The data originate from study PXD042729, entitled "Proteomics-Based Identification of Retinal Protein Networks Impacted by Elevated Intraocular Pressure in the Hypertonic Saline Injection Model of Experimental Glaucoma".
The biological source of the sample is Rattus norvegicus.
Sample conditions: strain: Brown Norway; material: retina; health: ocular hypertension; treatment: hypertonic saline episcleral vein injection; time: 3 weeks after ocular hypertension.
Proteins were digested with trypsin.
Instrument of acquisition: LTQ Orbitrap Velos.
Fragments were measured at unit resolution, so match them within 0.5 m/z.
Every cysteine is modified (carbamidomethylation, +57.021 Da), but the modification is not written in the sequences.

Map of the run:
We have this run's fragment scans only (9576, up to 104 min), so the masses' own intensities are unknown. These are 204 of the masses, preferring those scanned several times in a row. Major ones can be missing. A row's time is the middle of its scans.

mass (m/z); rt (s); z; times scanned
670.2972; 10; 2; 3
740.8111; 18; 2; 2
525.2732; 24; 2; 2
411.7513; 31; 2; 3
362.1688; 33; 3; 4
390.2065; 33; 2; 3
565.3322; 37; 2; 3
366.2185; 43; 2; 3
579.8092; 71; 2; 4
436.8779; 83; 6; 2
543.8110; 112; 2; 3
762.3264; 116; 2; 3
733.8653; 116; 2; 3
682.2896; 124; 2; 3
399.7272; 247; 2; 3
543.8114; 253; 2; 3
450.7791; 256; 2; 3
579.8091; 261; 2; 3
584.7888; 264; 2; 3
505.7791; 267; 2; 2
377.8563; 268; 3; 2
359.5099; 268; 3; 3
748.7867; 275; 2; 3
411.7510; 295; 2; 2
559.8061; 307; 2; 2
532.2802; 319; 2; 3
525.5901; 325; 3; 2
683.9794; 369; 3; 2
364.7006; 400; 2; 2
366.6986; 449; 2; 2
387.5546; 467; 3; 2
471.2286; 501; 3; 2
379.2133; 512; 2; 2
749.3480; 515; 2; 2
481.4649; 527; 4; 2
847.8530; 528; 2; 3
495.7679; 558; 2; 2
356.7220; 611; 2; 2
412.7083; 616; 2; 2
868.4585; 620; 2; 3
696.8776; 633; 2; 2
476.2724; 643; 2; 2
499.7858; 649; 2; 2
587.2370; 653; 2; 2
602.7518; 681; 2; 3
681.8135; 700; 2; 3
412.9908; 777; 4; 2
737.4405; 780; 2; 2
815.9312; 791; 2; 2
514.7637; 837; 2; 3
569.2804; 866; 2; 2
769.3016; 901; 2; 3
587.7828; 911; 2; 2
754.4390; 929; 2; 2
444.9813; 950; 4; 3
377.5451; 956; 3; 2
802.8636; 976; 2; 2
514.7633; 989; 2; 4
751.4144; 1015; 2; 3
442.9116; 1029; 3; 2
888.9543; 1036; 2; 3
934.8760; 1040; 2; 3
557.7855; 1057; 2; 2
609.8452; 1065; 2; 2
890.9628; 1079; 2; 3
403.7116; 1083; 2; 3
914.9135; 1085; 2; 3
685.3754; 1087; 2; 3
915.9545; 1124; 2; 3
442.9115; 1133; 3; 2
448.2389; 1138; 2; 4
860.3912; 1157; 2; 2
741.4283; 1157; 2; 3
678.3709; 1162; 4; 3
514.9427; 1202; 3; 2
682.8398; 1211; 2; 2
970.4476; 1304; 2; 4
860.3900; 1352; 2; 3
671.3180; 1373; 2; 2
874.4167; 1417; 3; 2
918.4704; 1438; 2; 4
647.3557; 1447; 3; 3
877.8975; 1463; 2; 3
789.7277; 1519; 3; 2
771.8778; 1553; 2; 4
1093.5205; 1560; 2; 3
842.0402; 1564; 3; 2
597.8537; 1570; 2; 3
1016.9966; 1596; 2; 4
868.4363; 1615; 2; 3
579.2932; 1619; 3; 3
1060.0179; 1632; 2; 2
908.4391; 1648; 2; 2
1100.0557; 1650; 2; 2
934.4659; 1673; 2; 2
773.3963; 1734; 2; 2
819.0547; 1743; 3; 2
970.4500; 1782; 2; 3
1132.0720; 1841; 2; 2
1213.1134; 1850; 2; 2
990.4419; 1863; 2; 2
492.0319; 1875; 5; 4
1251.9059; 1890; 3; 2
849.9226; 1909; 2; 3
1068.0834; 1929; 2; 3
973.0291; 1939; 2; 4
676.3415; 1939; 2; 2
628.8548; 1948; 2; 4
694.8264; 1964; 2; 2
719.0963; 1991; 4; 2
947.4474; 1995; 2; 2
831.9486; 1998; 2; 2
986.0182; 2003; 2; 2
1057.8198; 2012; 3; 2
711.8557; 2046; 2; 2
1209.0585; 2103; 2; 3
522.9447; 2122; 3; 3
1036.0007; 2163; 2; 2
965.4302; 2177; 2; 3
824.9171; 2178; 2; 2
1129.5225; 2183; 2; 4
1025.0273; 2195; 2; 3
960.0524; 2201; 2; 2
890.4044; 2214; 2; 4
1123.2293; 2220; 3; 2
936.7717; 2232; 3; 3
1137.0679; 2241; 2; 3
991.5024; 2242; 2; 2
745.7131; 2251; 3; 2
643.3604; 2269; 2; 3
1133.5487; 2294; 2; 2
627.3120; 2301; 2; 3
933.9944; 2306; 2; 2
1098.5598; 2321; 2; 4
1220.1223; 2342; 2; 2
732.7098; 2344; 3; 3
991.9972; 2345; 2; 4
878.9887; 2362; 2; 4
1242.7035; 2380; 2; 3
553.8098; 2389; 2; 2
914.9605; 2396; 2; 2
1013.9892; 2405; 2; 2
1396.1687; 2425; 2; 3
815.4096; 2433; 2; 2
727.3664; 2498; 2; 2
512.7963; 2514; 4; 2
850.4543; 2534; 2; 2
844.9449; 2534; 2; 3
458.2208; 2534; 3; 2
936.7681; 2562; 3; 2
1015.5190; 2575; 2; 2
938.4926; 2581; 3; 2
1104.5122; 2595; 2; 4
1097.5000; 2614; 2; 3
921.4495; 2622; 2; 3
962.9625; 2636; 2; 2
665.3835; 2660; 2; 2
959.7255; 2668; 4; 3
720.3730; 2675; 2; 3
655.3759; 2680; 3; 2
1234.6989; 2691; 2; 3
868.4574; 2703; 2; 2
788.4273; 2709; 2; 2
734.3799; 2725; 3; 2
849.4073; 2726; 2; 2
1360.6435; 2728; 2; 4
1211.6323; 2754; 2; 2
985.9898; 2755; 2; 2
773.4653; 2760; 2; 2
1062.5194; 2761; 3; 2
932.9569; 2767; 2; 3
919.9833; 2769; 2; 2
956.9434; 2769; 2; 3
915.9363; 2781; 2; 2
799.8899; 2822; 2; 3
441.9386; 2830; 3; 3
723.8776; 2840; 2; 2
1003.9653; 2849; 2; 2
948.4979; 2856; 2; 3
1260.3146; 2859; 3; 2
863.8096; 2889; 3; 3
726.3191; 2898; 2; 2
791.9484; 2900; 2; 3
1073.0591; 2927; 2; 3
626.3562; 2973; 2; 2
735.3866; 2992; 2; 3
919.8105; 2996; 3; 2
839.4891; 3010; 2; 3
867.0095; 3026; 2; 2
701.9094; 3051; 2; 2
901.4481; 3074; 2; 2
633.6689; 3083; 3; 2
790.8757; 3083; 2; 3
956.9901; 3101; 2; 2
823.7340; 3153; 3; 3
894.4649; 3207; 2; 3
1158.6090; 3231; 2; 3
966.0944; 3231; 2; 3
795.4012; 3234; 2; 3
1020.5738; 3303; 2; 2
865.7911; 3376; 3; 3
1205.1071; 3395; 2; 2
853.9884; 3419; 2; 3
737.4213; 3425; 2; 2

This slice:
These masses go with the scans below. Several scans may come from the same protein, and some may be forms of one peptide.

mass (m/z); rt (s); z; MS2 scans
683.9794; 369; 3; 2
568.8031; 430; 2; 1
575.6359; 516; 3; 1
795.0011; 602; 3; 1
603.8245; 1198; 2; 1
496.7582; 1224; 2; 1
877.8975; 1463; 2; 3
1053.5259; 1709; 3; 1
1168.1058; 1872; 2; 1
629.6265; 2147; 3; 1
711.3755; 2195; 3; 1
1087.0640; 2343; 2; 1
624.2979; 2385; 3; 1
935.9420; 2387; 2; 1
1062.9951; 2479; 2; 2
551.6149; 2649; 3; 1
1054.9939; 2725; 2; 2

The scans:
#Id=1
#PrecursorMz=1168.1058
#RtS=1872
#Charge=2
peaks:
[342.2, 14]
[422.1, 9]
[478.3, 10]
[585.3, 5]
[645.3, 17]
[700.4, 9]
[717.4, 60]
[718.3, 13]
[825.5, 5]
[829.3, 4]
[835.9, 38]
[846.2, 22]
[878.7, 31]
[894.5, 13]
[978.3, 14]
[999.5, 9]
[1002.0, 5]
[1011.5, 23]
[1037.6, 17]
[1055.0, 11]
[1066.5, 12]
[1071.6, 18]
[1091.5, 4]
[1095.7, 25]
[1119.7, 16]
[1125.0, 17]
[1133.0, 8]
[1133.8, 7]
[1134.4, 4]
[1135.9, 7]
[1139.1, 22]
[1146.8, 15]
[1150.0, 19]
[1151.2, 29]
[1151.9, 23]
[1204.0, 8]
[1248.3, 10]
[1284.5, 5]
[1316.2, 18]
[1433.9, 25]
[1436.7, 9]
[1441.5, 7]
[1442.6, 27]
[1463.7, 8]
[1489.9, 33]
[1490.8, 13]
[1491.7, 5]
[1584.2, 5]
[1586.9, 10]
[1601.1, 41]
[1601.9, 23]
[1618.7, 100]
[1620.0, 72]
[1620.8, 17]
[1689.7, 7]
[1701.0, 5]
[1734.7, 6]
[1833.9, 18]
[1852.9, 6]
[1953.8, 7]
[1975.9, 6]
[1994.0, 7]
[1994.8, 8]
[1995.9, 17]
Best hit: ANRPYDEPKLQEYTQTILR (fairly confident, 90%)
Peaks accounted for:
y7 894.5
y9 1151.9
y12 1489.9
y13 1618.7
y16 1994.0
y18^2 1133.0
b3 342.2
b6 717.4
b7 846.2
b9 1071.6
b12 1441.5
b15 1833.9
y9-17 1134.4
y16-18 1975.9
b4-17 422.1
b5-17 585.3
b6-17 700.4
b7-17 829.3
b13-18 1586.9
b6 M+1 718.3
y12 M+1 1490.8

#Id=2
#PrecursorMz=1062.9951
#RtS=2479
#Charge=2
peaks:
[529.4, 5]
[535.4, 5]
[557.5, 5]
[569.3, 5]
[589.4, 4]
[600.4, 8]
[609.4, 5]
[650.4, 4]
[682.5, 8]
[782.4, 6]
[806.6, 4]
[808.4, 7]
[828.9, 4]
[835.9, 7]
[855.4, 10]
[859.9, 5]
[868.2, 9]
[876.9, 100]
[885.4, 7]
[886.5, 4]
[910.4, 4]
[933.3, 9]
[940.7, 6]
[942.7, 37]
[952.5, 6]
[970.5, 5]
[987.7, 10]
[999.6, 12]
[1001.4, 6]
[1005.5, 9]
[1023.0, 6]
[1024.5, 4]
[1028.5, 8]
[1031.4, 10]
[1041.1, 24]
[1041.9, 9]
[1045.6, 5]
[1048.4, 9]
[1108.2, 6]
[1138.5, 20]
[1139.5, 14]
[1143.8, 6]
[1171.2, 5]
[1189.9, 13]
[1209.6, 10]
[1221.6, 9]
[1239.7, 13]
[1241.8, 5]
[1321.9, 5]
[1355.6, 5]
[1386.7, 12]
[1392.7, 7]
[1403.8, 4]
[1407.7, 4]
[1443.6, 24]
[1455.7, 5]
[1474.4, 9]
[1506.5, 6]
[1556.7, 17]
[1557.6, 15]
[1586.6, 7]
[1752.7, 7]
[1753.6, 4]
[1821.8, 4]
Best hit: LQMPVLGM(+15.99)TPADDFCQGTK (confident, 99%)
Peaks accounted for:
y7 855.4
y10 1138.5
y11 1239.7
y12 1386.7
y13 1443.6
y14 1556.7
y16 1752.7
y16^2 876.9
y17^2 942.7
b5 569.3
b6 682.5
b9 987.7
y8-18 952.5
y9-17 1024.5
y11-18 1221.6
y16-18^2 or b8-18 868.2
y10 M+1 1139.5
y14 M+1 1557.6
y16 M+1 1753.6

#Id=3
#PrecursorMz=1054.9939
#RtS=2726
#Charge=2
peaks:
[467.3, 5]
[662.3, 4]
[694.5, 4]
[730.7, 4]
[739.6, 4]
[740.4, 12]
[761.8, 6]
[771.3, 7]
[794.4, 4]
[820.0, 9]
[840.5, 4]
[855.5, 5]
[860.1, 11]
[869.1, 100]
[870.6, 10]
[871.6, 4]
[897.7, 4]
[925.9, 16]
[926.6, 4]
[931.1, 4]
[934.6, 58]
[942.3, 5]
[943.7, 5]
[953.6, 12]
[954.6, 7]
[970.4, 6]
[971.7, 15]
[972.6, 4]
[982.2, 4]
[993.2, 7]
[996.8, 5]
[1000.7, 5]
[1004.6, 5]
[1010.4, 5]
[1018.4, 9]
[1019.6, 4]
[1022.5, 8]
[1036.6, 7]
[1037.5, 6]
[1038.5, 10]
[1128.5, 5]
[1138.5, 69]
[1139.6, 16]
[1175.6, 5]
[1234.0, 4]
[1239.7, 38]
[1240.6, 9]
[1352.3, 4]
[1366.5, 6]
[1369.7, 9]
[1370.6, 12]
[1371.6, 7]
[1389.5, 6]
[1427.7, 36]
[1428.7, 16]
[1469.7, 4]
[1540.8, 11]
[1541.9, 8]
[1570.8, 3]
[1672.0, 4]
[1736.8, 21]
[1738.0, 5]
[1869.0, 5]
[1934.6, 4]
Against scan 2, the neutral mass is about 16.00 Da lighter. Shared peaks include that scan's y7, y10 and y11. Shifted by that mass: that scan's b9 to 971.7, y12 to 1370.6, y13 to 1427.7, y14 to 1540.8, y16 to 1736.8.
Best hit: LQMPVLGMTPADDFCQGTK (confident, 99%)
Peaks accounted for:
y6 740.4
y7 855.5
y8 970.4
y10 1138.5
y11 1239.7
y12 1370.6
y13 1427.7
y14 1540.8
y16 1736.8
y16^2 869.1
y17^2 934.6
b8 870.6
b9 971.7
b13 1369.7
y16-18^2 860.1
b9-18 953.6
b8 M+1 871.6
b9 M+1 972.6
y11 M+1 1240.6
y12 M+1 1371.6
y13 M+1 1428.7
y14 M+1 1541.9
y16 M+1 1738.0

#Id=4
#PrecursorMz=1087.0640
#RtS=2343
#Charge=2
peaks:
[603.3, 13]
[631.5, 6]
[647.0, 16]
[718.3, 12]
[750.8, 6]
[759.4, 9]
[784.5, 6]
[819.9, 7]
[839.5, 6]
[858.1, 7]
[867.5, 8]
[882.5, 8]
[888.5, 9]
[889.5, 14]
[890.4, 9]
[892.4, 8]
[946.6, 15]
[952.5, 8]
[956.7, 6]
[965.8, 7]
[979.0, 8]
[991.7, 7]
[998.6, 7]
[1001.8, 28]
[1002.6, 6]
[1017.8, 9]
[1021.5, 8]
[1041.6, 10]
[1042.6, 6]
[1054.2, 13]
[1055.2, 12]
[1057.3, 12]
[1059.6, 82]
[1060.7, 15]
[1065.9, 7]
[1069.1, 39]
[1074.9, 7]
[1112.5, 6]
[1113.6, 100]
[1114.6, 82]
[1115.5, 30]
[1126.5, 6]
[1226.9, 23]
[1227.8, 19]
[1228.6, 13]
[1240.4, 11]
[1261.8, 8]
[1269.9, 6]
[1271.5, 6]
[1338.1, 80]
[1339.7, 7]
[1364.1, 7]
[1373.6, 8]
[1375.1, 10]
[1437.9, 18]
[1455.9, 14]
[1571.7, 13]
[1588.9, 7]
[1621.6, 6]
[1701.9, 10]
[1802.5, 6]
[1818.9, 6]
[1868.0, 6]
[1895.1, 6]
Best hit: AVGKDNFTLIPEGIN(+0.98)GIEER (fairly confident, 85%)
Peaks accounted for:
y5 603.3
y6 718.3
y8 888.5
y9 1017.8
y10 1114.6
y14 1588.9
b9 946.6
b10 1059.6
b14 1455.9
y14-17 1571.7
b10-18 1041.6
b14-18 1437.9
b10 M+1 1060.7
y10 M+1 1115.5

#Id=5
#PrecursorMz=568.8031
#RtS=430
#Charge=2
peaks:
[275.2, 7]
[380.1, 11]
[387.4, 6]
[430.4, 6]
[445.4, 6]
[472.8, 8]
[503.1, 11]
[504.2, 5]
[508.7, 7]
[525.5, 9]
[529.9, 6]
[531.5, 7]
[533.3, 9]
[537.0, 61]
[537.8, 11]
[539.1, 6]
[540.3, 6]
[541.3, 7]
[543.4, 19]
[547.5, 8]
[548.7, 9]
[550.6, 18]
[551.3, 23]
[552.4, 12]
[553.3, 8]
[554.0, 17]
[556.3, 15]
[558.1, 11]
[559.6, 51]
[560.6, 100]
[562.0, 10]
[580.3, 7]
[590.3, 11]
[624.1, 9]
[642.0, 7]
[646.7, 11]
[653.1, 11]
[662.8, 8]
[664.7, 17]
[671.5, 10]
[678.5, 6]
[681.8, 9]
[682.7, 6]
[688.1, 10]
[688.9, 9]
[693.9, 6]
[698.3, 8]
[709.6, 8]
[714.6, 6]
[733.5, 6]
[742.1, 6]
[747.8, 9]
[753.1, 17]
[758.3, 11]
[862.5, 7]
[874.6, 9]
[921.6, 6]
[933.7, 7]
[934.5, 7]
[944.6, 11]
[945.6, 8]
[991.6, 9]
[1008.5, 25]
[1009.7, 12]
Best hit: KSVM(+15.99)SLAEAGK (confident, 98%)
Peaks accounted for:
y3 275.2
y9 921.6
y10 1008.5
b7 733.5
b8 862.5
b9 933.7
precursor-18^2 559.6
precursor-17^2 560.6
y10 M+1 1009.7

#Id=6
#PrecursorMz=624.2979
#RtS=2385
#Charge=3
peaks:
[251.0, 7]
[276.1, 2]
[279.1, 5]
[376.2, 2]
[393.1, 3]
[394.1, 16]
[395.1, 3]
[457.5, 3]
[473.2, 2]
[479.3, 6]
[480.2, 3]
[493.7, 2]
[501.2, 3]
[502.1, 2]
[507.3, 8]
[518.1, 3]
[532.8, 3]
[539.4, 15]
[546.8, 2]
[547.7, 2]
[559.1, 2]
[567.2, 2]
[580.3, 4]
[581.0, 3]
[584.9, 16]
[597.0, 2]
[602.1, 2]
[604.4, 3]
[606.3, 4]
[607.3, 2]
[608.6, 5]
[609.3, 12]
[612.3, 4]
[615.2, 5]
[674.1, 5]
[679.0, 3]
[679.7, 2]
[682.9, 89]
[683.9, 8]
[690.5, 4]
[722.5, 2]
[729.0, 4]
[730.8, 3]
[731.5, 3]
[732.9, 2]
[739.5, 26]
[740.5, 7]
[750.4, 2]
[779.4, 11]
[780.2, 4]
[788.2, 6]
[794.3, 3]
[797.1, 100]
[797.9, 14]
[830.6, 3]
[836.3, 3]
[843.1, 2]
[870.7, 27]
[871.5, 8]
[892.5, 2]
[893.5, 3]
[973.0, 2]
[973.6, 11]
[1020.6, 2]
Best hit: MFDLN(+0.98)GDGKLGLSEMSR (fairly confident, 85%)
Peaks accounted for:
y3 393.1
y5 609.3
y7 779.4
y8 892.5
y9 1020.6
y10^2 539.4
y13^2 682.9
y14^2 739.5
y15^2 797.1
y16^2 870.7
b2 279.1
b3 394.1
b4 507.3
b7 794.3
b10^2 546.8
b3 M+1 395.1
y7 M+1 780.2

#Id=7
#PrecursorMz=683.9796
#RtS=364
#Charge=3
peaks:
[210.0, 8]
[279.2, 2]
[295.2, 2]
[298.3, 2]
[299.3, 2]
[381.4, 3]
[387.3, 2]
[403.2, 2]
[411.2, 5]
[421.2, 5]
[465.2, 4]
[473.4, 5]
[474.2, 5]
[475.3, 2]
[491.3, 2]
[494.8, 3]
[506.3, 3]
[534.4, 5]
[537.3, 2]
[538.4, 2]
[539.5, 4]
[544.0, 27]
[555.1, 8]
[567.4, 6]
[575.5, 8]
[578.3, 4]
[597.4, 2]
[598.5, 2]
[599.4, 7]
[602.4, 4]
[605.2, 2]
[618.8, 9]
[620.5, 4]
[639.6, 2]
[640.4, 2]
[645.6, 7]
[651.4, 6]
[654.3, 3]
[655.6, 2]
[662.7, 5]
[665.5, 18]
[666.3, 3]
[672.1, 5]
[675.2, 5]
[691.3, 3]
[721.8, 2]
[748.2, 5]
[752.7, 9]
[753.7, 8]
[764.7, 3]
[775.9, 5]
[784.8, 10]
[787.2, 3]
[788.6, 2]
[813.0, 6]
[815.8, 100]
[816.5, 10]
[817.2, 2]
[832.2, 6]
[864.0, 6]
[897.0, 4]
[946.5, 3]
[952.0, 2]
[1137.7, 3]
Best hit: unassigned

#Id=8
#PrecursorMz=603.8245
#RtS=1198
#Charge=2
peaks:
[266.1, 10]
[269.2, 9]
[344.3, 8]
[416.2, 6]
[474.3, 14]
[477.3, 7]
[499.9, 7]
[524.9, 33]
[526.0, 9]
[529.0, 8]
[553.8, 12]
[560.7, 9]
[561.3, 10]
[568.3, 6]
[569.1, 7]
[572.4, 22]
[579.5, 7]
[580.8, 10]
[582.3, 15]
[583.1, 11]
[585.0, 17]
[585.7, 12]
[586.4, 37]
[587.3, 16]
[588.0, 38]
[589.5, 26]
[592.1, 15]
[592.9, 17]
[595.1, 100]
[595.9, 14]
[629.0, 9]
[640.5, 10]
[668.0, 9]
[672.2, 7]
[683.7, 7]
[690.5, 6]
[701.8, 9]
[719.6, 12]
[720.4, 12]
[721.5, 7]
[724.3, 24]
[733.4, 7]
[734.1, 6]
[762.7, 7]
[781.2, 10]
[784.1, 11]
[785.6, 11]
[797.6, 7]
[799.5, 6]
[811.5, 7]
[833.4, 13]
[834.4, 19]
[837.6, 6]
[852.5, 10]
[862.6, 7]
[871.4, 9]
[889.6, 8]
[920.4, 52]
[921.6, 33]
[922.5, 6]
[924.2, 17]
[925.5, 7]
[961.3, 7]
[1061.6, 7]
Best hit: GTKSLMDEVVK (confident, 99%)
Peaks accounted for:
y4 474.3
y5 589.5
y6 720.4
y7 833.4
y8 920.4
y9^2 524.9
b7 733.4
b8 862.6
b3-18 269.2
a8 834.4
precursor-18^2 595.1
y6 M+1 721.5

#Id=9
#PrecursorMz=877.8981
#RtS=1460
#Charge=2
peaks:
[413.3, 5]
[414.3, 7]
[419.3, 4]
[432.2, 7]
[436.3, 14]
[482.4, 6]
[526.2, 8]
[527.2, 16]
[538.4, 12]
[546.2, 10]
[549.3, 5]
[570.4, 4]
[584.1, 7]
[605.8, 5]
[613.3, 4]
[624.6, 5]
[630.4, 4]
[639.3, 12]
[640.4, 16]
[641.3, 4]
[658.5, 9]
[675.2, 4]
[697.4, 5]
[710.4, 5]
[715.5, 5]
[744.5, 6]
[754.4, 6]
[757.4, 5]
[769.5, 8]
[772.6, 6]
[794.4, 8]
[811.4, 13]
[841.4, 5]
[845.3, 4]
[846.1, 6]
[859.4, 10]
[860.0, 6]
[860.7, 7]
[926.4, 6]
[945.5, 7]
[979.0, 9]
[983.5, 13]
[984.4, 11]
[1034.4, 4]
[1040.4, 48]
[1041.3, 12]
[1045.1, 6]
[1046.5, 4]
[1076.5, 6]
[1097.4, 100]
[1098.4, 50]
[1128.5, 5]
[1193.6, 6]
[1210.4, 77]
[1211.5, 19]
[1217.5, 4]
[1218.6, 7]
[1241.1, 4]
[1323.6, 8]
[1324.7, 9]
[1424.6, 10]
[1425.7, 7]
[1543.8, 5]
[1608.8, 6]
Best hit: GCITIIGGGDTATCCAK (confident, 99%)
Peaks accounted for:
y4 538.4
y5 639.3
y6 710.4
y9 983.5
y10 1040.4
y11 1097.4
y11^2 549.3
y12 1210.4
y12^2 605.8
y13 1323.6
y14 1424.6
b4 432.2
b6 658.5
b7 715.5
b8 772.6
b13 1217.5
b16 1608.8
y7-17 794.4
y12-17 1193.6
b4-18 414.3
b5-18 527.2
b6-18 640.4
b7-18 697.4
b8-18 754.4
a6 630.4
a8 744.5
y7 or b9-18 811.4
b6-18 M+1 641.3
y10 M+1 1041.3
y11 M+1 1098.4
y12 M+1 1211.5
y14 M+1 1425.7

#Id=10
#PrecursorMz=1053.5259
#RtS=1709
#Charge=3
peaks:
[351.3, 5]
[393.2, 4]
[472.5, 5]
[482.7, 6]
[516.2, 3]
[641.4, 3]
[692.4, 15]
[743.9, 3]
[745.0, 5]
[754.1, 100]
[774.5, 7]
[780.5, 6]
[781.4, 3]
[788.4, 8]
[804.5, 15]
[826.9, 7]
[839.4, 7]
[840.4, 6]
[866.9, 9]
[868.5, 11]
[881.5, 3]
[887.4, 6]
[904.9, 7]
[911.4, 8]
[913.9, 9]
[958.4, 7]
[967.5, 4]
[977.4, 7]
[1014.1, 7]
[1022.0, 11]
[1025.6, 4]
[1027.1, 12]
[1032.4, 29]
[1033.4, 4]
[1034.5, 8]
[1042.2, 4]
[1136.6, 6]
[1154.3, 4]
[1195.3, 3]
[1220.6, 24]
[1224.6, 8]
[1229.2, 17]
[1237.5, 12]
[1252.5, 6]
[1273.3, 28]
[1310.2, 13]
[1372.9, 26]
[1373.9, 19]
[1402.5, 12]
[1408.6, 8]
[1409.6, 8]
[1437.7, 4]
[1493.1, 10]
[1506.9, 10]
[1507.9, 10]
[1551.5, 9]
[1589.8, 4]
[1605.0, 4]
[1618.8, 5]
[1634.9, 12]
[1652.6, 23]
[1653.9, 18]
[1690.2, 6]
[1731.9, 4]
Best hit: SVVESIASPAAPNKEATPPSAENANSSTLYR (fairly confident, 90%)
Peaks accounted for:
y8 911.4
y10 1154.3
y14^2 754.1
y15^2 804.5
y24^2 1237.5
y27^2 1372.9
b16 1551.5
b17 1652.6
b17^2 826.9
b20^2 967.5
b30^2 1493.1
b18-17^2 or b18-18^2 866.9
b29-17^2 or b29-18^2 1402.5

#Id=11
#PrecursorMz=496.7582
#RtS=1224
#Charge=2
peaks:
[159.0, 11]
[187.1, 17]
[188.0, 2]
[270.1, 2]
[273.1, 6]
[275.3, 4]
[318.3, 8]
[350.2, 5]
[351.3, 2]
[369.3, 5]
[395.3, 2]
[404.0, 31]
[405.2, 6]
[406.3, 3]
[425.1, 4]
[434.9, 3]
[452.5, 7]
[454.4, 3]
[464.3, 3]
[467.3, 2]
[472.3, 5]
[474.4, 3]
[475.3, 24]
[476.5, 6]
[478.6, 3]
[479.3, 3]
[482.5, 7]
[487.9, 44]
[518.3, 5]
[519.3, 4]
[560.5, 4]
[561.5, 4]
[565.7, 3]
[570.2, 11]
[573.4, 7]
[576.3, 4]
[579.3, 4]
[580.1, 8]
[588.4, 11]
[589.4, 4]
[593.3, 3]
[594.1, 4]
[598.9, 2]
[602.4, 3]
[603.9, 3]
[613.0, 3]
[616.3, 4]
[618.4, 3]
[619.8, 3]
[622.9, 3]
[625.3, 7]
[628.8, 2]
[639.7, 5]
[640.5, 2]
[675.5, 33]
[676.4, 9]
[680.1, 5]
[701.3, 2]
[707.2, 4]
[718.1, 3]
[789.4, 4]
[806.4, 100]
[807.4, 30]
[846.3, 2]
Best hit: SVMSLAEAGK (confident, 99%)
Peaks accounted for:
y3 275.3
y5 475.3
y6 588.4
y7 675.5
y8 806.4
b2 187.1
b3 318.3
b5 518.3
b9 846.3
y6-18 570.2
a2 159.0
y8^2 or y4 404.0
precursor-18^2 487.9
y7 M+1 676.4
y8 M+1 807.4

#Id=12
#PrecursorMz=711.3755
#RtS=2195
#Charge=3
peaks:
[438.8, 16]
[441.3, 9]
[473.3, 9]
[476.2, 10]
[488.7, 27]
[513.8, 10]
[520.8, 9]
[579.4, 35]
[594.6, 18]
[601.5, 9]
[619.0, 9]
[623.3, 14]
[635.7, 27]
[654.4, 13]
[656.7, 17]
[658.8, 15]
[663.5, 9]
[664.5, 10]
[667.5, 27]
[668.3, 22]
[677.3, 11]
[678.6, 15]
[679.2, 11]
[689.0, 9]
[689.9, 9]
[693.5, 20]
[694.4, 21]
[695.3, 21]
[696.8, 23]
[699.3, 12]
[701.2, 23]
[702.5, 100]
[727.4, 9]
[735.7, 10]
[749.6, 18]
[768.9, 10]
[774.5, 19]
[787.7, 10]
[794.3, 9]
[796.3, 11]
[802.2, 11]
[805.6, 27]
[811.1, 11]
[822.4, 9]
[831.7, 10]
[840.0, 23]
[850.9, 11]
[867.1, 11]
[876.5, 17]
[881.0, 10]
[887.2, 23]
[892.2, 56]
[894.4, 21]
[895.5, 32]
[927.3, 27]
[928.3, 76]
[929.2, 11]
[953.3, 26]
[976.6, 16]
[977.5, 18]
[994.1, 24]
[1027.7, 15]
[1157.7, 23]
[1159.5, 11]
Best hit: no reliable match

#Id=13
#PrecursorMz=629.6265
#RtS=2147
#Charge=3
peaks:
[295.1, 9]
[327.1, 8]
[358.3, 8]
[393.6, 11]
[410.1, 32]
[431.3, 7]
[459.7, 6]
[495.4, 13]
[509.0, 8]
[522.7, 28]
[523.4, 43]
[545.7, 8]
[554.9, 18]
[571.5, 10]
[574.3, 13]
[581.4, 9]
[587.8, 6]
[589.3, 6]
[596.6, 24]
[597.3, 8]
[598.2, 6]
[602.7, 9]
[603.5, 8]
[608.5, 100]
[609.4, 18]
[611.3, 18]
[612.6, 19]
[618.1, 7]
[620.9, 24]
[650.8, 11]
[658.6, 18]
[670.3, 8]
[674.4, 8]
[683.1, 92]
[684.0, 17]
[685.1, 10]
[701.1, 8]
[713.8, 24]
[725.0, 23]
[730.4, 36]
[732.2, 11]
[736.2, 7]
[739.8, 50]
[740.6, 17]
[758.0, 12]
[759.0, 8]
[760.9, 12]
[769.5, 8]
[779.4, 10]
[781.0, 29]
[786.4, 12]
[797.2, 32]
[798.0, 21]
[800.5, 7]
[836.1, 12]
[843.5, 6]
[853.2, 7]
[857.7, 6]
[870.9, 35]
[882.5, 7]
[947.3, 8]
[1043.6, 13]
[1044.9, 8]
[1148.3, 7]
Compared with scan 6, this peptide measures about 15.99 Da heavier. Shared peaks include that scan's y7, y13^2, y14^2, y15^2 and y16^2. Moved by the same mass, divided by the ion's charge: scan 6's b2 to 295.1, b3 to 410.1, b4 to 523.4, b10^2 to 554.9.
Best hit: M(+15.99)FDLN(+0.98)GDGKLGLSEMSR (leaning, 80%)
Peaks accounted for:
y7 779.4
y13^2 683.1
y14^2 739.8
y15^2 797.2
y16^2 870.9
b2 295.1
b3 410.1
b4 523.4
b10^2 554.9
y14-18^2 730.4
b11-18^2 574.3

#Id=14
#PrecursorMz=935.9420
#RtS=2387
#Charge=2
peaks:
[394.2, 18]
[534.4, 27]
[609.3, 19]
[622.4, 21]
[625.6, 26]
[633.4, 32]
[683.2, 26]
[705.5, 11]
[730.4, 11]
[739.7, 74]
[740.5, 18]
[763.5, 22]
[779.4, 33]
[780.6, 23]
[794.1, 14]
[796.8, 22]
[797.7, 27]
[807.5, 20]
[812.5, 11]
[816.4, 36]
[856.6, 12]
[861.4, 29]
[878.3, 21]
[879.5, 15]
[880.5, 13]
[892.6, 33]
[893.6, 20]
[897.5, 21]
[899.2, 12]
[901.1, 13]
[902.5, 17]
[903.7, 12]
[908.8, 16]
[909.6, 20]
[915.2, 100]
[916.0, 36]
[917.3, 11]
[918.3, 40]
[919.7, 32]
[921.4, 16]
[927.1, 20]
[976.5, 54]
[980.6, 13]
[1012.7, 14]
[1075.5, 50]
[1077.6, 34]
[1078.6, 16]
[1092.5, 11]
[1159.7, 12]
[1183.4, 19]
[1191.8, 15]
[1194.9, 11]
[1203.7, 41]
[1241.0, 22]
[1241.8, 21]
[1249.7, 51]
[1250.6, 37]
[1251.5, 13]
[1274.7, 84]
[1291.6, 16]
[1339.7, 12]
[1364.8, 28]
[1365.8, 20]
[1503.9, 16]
Same neutral mass as scan 6, in a different charge state and at about the same time. Shared peaks include that scan's b3, y5, y7, y8, y13^2 and y14^2.
Best hit: MFDLN(+0.98)GDGKLGLSEMSR (confident, 98%)
Peaks accounted for:
y5 609.3
y7 779.4
y8 892.6
y10 1077.6
y12 1249.7
y12^2 625.6
y13 1364.8
y13^2 683.2
y14^2 739.7
b3 394.2
b5 622.4
b10 1092.5
b10-17 1075.5
precursor-18^2 927.1
y8 M+1 893.6
y10 M+1 1078.6
y12 M+1 1250.6
y13 M+1 1365.8

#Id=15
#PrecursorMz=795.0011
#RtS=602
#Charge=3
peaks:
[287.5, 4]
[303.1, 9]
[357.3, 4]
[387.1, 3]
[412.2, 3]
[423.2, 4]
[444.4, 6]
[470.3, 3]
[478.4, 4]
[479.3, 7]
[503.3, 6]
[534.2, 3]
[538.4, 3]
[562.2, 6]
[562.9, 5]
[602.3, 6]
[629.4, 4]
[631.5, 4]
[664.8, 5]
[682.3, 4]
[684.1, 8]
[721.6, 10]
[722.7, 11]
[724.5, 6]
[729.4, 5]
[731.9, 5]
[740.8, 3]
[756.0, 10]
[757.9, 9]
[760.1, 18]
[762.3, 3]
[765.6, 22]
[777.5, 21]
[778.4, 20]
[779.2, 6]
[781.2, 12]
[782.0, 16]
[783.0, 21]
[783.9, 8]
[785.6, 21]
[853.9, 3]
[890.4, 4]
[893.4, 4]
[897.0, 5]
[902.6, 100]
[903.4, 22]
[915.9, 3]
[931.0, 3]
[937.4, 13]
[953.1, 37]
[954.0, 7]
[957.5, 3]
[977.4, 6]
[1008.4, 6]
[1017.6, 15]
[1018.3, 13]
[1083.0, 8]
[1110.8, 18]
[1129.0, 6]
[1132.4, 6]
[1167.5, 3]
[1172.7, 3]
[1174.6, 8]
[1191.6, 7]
Best hit: YGEETPDESENRSEAGDNQGAK (fairly confident, 90%)
Peaks accounted for:
y8 760.1
y11 1132.4
y14^2 731.9
y16^2 853.9
y17^2 902.6
y18^2 953.1
y19^2 1017.6
y21^2 1110.8
b4 479.3
b9 1008.4
b5-18 562.2

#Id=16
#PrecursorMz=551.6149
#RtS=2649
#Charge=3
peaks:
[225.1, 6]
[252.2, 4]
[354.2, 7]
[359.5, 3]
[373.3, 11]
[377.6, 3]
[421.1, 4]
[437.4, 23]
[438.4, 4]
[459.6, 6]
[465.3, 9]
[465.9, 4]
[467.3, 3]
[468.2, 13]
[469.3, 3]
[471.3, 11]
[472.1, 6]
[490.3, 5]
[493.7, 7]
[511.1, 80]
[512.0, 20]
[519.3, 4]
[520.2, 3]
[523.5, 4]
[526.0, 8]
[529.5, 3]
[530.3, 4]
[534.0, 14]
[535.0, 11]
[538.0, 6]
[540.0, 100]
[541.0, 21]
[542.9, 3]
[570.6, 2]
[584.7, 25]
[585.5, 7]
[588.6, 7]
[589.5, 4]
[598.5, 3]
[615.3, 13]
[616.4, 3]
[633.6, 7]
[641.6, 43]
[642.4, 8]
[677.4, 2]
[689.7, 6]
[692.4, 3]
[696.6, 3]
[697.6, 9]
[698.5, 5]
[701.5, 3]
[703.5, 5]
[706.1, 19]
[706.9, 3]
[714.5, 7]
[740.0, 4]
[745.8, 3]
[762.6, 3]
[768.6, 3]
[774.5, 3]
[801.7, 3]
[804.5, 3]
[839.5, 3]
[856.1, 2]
Best hit: ELENFFQELEKAR (confident, 99%)
Peaks accounted for:
y6^2 373.3
y7^2 437.4
y8^2 511.1
y9^2 584.7
y10^2 641.6
y11^2 706.1
y11^3 471.3
b4-18 468.2
b5-18 615.3

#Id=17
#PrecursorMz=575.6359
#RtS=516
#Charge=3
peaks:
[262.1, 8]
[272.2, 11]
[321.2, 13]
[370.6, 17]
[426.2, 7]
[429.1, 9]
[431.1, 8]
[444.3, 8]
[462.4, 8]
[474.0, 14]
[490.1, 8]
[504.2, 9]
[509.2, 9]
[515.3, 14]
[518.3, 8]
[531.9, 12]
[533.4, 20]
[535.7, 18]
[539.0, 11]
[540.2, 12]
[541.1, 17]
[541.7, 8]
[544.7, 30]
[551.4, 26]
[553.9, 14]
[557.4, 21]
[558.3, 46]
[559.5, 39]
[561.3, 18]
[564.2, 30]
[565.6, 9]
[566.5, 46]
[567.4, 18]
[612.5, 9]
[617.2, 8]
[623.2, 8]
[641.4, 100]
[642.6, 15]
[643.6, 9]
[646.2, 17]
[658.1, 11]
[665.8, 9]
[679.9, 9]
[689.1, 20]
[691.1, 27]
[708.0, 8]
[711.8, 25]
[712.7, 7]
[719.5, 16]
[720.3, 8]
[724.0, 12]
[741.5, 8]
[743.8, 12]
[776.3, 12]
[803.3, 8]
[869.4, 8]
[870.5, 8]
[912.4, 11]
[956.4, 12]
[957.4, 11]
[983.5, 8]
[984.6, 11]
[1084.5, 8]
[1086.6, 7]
Best hit: MREMYSASKPLKGAR (confident, 99%)
Peaks accounted for:
y6 641.4
y6^2 321.2
y8^2 429.1
y13^2 719.5
b7 869.4
b8 956.4
b9 1084.5
b12^2 711.8
b14^2 776.3
y4 or y12-18^3 431.1
y6 M+1 642.6

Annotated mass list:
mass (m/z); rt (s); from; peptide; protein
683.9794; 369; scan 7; unknown; -
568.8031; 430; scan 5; KSVM(+15.99)SLAEAGK; Calb2
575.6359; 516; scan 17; MREMYSASKPLKGAR; Ahcy
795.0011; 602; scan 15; YGEETPDESENRSEAGDNQGAK; Sparcl1
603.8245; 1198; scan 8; GTKSLMDEVVK; Pgk1
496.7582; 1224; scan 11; SVMSLAEAGK; Calb2
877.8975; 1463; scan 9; GCITIIGGGDTATCCAK; Pgk1
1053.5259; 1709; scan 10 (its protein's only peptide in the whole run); SVVESIASPAAPNKEATPPSAENANSSTLYR; Pak3 (rests on one peptide)
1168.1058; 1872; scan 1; ANRPYDEPKLQEYTQTILR; Calb2
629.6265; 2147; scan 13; M(+15.99)FDLN(+0.98)GDGKLGLSEMSR (uncertain); Calb2, if the peptide is right
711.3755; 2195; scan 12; unknown; -
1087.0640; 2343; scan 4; AVGKDNFTLIPEGIN(+0.98)GIEER; Dpysl4
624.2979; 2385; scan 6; MFDLN(+0.98)GDGKLGLSEMSR; Calb2
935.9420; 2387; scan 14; MFDLN(+0.98)GDGKLGLSEMSR; Calb2
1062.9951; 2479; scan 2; LQMPVLGM(+15.99)TPADDFCQGTK; Dpysl4
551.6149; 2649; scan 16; ELENFFQELEKAR; Calb2
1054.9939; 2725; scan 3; LQMPVLGMTPADDFCQGTK; Dpysl4

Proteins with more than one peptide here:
- Scans 1, 5, 6, 11, 14 and 16: 5 peptides of Calretinin (Calb2, P47728). These scans cover residues 40-52, 143-178 and 245-255 of its 271 residues. Scan 13 may belong here too.
- Scans 2, 3 and 4: 2 peptides of Dihydropyrimidinase-related protein 4 (Dpysl4, Q62951). These scans cover residues 68-86 and 334-353 of its 564 residues.
- Scans 8 and 9: 2 peptides of Phosphoglycerate kinase 1 (Pgk1, P16617). These scans cover residues 351-361 and 366-382 of its 417 residues.